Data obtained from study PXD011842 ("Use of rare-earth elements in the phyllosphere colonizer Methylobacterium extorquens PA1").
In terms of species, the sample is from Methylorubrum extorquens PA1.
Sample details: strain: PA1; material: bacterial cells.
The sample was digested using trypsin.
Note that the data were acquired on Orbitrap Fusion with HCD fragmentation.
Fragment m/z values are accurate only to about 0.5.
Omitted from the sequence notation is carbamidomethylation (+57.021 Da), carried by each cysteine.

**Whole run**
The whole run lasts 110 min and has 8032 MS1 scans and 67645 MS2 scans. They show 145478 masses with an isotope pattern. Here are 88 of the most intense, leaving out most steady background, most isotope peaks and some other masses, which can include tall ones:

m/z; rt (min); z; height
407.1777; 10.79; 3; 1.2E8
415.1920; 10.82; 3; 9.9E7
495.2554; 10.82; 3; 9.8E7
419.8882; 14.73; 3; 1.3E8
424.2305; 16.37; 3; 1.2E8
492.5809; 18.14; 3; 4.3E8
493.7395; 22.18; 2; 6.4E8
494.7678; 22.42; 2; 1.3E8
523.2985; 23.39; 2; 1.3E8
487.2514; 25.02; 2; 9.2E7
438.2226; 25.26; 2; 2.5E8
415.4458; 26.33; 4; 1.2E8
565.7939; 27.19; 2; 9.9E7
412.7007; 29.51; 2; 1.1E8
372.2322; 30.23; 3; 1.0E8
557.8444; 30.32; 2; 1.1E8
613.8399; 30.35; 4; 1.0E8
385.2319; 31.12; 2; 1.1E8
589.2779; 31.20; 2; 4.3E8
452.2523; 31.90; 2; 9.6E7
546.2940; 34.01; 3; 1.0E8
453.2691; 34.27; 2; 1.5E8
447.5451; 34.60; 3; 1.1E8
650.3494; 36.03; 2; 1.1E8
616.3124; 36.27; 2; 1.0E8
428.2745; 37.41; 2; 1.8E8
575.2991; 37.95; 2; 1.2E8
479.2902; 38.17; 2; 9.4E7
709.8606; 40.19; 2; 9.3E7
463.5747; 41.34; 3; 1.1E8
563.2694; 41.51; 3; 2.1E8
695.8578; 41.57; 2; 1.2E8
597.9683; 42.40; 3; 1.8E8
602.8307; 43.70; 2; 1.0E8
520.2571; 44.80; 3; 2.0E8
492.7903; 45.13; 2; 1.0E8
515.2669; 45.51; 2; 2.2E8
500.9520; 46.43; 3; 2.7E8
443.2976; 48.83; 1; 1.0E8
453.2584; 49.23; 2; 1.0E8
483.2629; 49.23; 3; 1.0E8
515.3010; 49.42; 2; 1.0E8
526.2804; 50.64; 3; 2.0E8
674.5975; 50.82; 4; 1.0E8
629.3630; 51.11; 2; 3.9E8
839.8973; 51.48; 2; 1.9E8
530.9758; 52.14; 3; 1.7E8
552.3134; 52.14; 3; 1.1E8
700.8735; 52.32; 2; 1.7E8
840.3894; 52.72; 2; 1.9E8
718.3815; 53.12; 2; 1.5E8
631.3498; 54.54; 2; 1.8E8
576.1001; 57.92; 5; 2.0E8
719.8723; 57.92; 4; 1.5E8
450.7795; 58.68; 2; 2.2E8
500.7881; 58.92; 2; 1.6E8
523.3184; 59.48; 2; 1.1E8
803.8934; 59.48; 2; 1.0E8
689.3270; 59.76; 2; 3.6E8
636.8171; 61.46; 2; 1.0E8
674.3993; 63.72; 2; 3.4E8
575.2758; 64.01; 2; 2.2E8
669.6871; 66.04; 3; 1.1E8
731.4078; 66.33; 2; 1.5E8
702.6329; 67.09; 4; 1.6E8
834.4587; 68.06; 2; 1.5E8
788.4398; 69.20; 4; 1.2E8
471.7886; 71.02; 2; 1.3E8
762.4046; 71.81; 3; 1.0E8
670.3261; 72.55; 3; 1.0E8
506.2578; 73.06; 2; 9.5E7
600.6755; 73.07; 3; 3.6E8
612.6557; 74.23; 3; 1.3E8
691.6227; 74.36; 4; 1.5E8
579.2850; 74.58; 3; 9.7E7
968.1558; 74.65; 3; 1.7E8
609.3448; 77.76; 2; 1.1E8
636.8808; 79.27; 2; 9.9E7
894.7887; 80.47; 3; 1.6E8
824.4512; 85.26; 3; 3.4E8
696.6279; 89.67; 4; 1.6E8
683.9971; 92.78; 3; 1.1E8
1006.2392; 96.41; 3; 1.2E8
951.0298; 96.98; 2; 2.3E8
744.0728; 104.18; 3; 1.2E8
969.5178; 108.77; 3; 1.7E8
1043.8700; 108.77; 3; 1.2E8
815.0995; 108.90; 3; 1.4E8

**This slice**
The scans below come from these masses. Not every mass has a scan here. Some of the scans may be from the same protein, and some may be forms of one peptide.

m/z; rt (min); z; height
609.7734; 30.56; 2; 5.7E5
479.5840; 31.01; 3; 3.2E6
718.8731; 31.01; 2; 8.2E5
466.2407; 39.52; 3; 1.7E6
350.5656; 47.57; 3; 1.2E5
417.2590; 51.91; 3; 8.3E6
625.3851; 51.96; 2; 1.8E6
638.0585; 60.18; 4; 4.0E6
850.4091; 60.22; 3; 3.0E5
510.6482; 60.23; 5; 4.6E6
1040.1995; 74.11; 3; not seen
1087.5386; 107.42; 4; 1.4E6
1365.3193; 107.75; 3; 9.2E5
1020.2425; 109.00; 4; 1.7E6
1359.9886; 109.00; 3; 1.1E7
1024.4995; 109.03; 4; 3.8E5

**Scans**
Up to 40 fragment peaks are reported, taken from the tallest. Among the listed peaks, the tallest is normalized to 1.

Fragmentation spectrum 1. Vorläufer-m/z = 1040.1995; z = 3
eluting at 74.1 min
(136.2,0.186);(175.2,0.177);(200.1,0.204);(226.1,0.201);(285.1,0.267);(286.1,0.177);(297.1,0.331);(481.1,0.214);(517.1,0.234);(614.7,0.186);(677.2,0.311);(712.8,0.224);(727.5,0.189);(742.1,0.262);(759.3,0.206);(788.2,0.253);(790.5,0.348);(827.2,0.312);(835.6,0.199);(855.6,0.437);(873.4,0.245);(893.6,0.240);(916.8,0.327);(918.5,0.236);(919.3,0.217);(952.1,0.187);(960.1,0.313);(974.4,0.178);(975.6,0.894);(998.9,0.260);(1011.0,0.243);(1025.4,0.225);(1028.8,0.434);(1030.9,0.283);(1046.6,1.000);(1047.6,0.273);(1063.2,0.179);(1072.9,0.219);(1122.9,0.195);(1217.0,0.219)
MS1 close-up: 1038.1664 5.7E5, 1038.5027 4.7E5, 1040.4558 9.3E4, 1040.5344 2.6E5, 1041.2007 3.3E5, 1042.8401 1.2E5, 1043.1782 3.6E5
Sequence: AGALSVVEKPVATTNDGYEAVAGQICTQLR - probable
Protein: Protein-glutamate methylesterase/protein-glutamine glutaminase (cheB, A0AAX3WBL9, Methylorubrum extorquens)
Peak assignments:
mz,ion
136.2,Y immonium
175.2,y1
200.1,b3
677.2,y5
727.5,b8
790.5,y6
855.6,b9
918.5,y7
952.1,b19^2
975.6,y8
998.9,y18^2
1046.6,y9
1047.6,y9 M+1
1072.9,b22^2
1122.9,b12

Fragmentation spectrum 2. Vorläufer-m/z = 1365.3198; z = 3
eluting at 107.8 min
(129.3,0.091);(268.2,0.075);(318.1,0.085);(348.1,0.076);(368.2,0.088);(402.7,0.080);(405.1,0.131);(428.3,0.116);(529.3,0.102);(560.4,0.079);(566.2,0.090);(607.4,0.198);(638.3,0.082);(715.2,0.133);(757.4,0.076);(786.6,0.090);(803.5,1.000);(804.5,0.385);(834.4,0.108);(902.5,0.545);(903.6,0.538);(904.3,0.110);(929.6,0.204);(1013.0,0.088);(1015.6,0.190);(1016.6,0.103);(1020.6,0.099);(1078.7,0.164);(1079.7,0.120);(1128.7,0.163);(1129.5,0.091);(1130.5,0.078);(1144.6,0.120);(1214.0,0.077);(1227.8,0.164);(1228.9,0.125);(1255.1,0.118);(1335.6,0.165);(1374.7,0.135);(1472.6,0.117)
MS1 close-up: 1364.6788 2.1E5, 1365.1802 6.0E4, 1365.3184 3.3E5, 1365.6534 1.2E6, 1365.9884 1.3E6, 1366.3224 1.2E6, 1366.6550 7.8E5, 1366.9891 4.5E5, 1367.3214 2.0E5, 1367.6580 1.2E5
Sequence: TTDVTGVCTLPEGTEM[Oxidation]VMPGDNVTMDVVLIVPVAMEEK - possible; or TTDVTGVCTLPEGTEMVM[Oxidation]PGDNVTMDVVLIVPVAMEEK - unlikely; or TTDVTGVCTLPEGTEMVMPGDNVTM[Oxidation]DVVLIVPVAMEEK - unlikely
Localization is not certain.
Protein: Elongation factor Tu (tuf, A0AAX3WDS1, Methylorubrum extorquens)
Peak assignments (top candidate):
mz,ion
405.1,y3
607.4,y5
803.5,y7
804.5,y7 M+1
834.4,b8
902.5,y8
1015.6,y9
1016.6,y9 M+1
1020.6,a10
1078.7,y20^2
1128.7,y10
1129.5,y10 M+1
1227.8,y11
1228.9,y11 M+1

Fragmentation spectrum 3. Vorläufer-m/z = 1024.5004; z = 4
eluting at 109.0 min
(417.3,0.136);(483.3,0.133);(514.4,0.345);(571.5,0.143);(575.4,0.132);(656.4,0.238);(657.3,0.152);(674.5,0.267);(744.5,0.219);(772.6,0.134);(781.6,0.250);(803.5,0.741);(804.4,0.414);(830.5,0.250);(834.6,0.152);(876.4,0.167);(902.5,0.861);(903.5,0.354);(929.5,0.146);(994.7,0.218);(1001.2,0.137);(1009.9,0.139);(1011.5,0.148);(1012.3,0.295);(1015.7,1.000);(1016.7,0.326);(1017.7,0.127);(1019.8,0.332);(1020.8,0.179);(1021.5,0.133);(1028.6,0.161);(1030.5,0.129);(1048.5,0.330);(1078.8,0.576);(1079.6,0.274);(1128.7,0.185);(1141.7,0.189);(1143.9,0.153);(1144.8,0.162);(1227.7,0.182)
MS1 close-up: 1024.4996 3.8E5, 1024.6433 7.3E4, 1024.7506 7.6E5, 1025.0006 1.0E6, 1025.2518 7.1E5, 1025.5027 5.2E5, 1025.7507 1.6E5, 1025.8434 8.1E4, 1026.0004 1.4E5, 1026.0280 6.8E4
Sequence: TTDVTGVCTLPEGTEM[Oxidation]VMPGDNVTMDVVLIVPVAMEEK with an M+1 precursor - possible; or TTDVTGVCTLPEGTEMVM[Oxidation]PGDNVTMDVVLIVPVAMEEK with an M+1 precursor - unlikely; or TTDVTGVCTLPEGTEMVMPGDNVTM[Oxidation]DVVLIVPVAMEEK with an M+1 precursor - unlikely; or TTDVTGVCTLPEGTEM[Oxidation]VMPGDN[Deamidated]VTMDVVLIVPVAMEEK - unlikely
Protein: Elongation factor Tu (tuf, A0AAX3WDS1, Methylorubrum extorquens)
Peak assignments (top candidate):
mz,ion
417.3,b4
575.4,b6
656.4,b7-H2O
674.5,b7
781.6,b15^2
803.5,y7
804.4,y7 M+1
902.5,y8
903.5,y8 M+1
1015.7,y9
1016.7,y9 M+1
1019.8,p-H2O^4
1030.5,b10-H2O or y19^2
1048.5,b10
1078.8,y20^2
1128.7,y10
1227.7,y11

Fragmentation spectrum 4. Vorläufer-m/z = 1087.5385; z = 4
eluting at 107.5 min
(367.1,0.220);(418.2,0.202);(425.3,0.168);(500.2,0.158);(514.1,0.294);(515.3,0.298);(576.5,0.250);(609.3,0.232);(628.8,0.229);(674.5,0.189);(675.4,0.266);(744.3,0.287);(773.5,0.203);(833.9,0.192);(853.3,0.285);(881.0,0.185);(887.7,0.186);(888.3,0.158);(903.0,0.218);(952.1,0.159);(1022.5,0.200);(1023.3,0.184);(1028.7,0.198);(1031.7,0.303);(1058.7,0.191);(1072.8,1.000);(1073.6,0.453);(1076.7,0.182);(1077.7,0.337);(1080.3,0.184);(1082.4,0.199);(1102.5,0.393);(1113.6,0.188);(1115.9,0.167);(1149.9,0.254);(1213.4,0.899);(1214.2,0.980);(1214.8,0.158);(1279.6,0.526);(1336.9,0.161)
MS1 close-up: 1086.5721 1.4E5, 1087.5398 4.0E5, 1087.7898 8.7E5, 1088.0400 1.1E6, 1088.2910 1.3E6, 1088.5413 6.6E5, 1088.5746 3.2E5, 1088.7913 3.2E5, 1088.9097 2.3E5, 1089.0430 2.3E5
Sequence: TTDVTGVCTLPEGTEMVMPGDNVTMDVVLIVPVAMEEKLR - possible
Protein: Elongation factor Tu (tuf, A0AAX3WDS1, Methylorubrum extorquens), if the peptide is right
Peak assignments:
mz,ion
500.2,b5-H2O
674.5,y5 or b7
1072.8,y9
1073.6,y9 M+1
1213.4,y22^2

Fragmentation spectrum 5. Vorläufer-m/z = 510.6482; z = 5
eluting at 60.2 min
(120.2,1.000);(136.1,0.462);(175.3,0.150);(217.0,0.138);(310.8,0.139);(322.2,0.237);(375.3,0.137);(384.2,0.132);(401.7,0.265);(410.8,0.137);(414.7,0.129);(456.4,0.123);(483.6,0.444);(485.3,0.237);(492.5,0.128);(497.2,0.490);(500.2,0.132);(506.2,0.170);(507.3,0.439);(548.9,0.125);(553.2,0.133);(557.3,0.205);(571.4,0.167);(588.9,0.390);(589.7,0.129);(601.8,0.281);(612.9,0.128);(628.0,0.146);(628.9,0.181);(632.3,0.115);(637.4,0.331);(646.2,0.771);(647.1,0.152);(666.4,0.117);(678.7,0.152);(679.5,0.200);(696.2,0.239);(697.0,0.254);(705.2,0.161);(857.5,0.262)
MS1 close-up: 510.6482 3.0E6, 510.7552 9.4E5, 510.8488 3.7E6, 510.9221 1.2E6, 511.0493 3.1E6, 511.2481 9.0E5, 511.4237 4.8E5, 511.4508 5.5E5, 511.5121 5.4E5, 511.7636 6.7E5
Sequence: EEGGRHTPFFTNYRPQFYFR - confident
Protein: Elongation factor Tu (tuf, A0AAX3WDS1, Methylorubrum extorquens)
Peak assignments:
mz,ion
120.2,F immonium
136.1,Y immonium
175.3,y1
322.2,y2
384.2,b7^2
485.3,y3
506.2,b9^2
588.9,y8^2
628.9,y14^3
632.3,y4
646.2,y9^2
666.4,b6
857.5,y6

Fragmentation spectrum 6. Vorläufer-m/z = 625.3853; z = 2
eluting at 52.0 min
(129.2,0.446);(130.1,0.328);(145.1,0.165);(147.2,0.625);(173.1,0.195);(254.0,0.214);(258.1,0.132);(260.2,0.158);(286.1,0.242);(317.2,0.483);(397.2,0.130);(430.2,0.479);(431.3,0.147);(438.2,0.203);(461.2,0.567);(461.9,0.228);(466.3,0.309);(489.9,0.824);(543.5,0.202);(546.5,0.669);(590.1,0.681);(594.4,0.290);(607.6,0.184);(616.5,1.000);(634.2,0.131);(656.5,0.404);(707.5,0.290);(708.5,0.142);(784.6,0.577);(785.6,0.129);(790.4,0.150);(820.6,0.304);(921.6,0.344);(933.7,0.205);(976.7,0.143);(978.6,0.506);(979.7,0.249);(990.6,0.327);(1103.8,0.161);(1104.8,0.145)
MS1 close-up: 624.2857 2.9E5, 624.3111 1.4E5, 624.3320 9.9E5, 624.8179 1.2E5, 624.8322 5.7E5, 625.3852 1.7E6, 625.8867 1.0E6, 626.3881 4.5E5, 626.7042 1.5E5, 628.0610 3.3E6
Sequence: ASLGHQLILGLK - confident
Protein: DUF2147 domain-containing protein (KEC54_18765, A0AAX3WAI9, Methylorubrum extorquens)
Peak assignments:
mz,ion
129.2,y1-H2O
147.2,y1
260.2,y2
317.2,y3
430.2,y4
431.3,y4 M+1
461.2,y8^2
466.3,b5
489.9,y9^2
543.5,y5
546.5,y10^2
590.1,y11^2
594.4,b6
616.5,p-H2O^2
656.5,y6
707.5,b7
708.5,b7 M+1
784.6,y7
785.6,y7 M+1
820.6,b8
921.6,y8
933.7,b9
978.6,y9
979.7,y9 M+1
990.6,b10
1103.8,b11

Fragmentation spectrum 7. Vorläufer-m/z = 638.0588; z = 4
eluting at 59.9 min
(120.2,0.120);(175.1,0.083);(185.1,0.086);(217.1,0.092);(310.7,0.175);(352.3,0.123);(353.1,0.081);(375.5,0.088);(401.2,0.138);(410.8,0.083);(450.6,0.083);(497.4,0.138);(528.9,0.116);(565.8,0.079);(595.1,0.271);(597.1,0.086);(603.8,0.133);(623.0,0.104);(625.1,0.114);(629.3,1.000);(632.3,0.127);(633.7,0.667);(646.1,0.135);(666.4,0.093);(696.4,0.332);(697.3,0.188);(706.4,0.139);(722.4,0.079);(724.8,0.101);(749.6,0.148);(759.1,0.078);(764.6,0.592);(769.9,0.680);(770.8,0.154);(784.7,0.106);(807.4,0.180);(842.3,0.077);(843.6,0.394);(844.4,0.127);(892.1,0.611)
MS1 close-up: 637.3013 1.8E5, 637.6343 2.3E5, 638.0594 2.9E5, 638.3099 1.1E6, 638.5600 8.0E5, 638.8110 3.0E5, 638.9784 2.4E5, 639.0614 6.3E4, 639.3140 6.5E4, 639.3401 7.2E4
The same neutral mass as scan 5, at another charge and at about the same time. Shared peaks include that scan's b6, y1, y4 and y9^2.
Sequence: EEGGRHTPFFTNYRPQFYFR - confident
Protein: Elongation factor Tu (tuf, A0AAX3WDS1, Methylorubrum extorquens)
Peak assignments:
mz,ion
120.2,F immonium
175.1,y1
595.1,y13^3
632.3,y4
633.7,p-H2O^4
646.1,y9^2
666.4,b6
696.4,y10^2
764.6,y18^3
769.9,y11^2
843.6,y12^2
892.1,y13^2

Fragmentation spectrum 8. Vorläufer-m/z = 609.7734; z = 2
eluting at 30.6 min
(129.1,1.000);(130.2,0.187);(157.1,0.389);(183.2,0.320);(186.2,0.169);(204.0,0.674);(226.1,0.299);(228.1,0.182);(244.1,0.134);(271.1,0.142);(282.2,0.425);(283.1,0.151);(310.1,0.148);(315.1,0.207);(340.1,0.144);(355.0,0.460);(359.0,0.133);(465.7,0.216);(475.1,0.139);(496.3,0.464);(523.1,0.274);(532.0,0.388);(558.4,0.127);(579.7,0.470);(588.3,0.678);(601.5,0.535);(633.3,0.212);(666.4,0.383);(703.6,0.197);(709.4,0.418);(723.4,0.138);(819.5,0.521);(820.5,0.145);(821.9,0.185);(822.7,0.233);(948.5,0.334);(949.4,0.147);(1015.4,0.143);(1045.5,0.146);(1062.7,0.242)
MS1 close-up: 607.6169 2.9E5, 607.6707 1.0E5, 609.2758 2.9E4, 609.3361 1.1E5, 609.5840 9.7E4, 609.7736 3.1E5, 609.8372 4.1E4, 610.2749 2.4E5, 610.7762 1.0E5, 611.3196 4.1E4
Sequence: [Carbamyl]-LNEDAHYEGK - probable
Protein: DUF2147 domain-containing protein (KEC54_18765, A0AAX3WAI9, Methylorubrum extorquens)
Peak assignments:
mz,ion
129.1,a1
157.1,b1
186.2,y2-H2O
204.0,y2
271.1,b2
315.1,y3-H2O
475.1,y8^2
496.3,y4
532.0,y9^2
633.3,y5
723.4,b6
819.5,y7
820.5,y7 M+1
948.5,y8
949.4,y8 M+1
1015.4,b8
1045.5,y9-NH3
1062.7,y9

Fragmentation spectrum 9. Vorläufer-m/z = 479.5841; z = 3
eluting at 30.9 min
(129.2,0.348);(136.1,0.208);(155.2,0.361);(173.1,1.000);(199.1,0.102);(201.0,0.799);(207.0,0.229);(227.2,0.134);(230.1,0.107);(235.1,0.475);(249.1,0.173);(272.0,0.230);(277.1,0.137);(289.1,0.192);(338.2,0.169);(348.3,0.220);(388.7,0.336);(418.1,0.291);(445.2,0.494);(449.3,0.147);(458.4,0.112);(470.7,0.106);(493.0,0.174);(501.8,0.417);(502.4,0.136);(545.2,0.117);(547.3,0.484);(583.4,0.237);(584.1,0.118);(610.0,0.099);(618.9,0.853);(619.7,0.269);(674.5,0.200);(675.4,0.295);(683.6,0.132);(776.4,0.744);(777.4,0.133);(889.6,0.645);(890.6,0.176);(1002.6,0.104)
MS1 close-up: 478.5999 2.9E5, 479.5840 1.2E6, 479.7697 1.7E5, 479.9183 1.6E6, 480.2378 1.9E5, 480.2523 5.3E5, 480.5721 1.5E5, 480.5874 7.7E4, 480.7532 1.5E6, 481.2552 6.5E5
Sequence: AEAYILTKEEGGR - confident
Protein: Elongation factor Tu (tuf, A0AAX3WDS1, Methylorubrum extorquens)
Peak assignments:
mz,ion
136.1,Y immonium
173.1,a2
201.0,b2
289.1,y3
338.2,y6^2
388.7,y7^2
418.1,y4
445.2,y8^2
493.0,y9-H2O^2
501.8,y9^2
547.3,y5
583.4,y10^2
610.0,y11-H2O^2
618.9,y11^2
674.5,y12-H2O^2
675.4,y6
683.6,y12^2
776.4,y7
777.4,y7 M+1
889.6,y8
1002.6,y9

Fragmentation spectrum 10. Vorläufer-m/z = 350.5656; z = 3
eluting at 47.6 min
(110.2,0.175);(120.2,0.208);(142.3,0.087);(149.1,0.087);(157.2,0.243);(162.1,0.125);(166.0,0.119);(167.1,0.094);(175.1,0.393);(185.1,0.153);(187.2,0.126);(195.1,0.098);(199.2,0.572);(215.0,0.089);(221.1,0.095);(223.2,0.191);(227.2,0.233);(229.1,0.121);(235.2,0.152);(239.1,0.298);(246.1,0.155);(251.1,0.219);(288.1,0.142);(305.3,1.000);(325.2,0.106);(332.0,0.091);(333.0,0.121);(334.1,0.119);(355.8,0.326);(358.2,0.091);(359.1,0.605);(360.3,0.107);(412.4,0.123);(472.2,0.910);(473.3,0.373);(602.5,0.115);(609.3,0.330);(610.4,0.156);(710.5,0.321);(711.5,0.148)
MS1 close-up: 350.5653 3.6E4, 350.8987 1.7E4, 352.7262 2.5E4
Sequence: ILLTHIIAR - confident
Protein: Protein-glutamate methylesterase/protein-glutamine glutaminase (cheB, A0AAX3WBL9, Methylorubrum extorquens)
Peak assignments:
mz,ion
175.1,y1
199.2,a2
227.2,b2
229.1,y2-NH3
246.1,y2
305.3,y5^2
355.8,y6^2
359.1,y3
360.3,y3 M+1
412.4,y7^2
472.2,y4
473.3,y4 M+1
609.3,y5
610.4,y5 M+1
710.5,y6
711.5,y6 M+1

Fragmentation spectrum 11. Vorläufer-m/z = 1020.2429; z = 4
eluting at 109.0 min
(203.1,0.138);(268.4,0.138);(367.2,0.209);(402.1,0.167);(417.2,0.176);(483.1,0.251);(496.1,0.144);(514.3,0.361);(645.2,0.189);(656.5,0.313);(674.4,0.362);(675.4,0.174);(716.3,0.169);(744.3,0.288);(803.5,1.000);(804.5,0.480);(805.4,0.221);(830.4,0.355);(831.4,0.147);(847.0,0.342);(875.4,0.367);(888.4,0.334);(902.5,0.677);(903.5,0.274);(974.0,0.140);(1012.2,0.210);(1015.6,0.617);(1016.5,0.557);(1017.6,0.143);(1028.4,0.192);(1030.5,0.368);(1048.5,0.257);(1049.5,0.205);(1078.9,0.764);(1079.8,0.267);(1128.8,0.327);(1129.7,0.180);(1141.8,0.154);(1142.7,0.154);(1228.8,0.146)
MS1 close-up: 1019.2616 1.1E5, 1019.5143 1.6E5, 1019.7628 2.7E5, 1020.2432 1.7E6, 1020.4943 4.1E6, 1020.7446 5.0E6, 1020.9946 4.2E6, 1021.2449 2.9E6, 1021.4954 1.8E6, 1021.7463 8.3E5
Sequence: TTDVTGVCTLPEGTEMVMPGDNVTMDVVLIVPVAMEEK - probable
Protein: Elongation factor Tu (tuf, A0AAX3WDS1, Methylorubrum extorquens)
Peak assignments:
mz,ion
203.1,b2
417.2,b4
674.4,b7
675.4,b7 M+1
803.5,y7
804.5,y7 M+1
847.0,b16^2
902.5,y8
903.5,y8 M+1
1015.6,y9
1048.5,b10
1049.5,b10 M+1
1078.9,y20^2
1128.8,y10
1129.7,y10 M+1

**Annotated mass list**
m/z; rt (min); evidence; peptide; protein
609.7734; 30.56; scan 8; [Carbamyl]-LNEDAHYEGK; DUF2147 domain-containing protein (A0AAX3WAI9)
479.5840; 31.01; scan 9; AEAYILTKEEGGR; tuf
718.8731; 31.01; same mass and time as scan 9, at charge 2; AEAYILTKEEGGR; tuf
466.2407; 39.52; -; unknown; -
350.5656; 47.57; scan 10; ILLTHIIAR; cheB
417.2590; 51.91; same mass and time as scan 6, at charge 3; ASLGHQLILGLK; DUF2147 domain-containing protein (A0AAX3WAI9)
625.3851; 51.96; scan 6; ASLGHQLILGLK; DUF2147 domain-containing protein (A0AAX3WAI9)
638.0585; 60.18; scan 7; EEGGRHTPFFTNYRPQFYFR; tuf
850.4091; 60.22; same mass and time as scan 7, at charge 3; EEGGRHTPFFTNYRPQFYFR; tuf
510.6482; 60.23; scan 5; EEGGRHTPFFTNYRPQFYFR; tuf
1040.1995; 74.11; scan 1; AGALSVVEKPVATTNDGYEAVAGQICTQLR; cheB
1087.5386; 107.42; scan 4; TTDVTGVCTLPEGTEMVMPGDNVTMDVVLIVPVAMEEKLR (uncertain); tuf, if the peptide is right
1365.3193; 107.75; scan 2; TTDVTGVCTLPEGTEM[Oxidation]VMPGDNVTMDVVLIVPVAMEEK (site uncertain); tuf
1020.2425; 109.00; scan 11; TTDVTGVCTLPEGTEMVMPGDNVTMDVVLIVPVAMEEK; tuf
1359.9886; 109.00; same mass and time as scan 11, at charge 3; TTDVTGVCTLPEGTEMVMPGDNVTMDVVLIVPVAMEEK; tuf
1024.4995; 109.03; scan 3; TTDVTGVCTLPEGTEM[Oxidation]VMPGDNVTMDVVLIVPVAMEEK with an M+1 precursor (modification uncertain); tuf

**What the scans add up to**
- Scans 1 and 10: 2 peptides of Protein-glutamate methylesterase/protein-glutamine glutaminase (cheB, A0AAX3WBL9, Methylorubrum extorquens). These scans cover residues 23-31 and 106-135 of its 361 residues.
- Scans 2, 3, 5, 7, 9 and 11: 3 peptides of Elongation factor Tu (tuf, A0AAX3WDS1, Methylorubrum extorquens). These scans cover residues 309-374 of its 396 residues. Scan 4 may belong here too.
- Scans 6 and 8: 2 peptides of DUF2147 domain-containing protein (KEC54_18765, A0AAX3WAI9, Methylorubrum extorquens). These scans cover residues 102-123 of its 229 residues.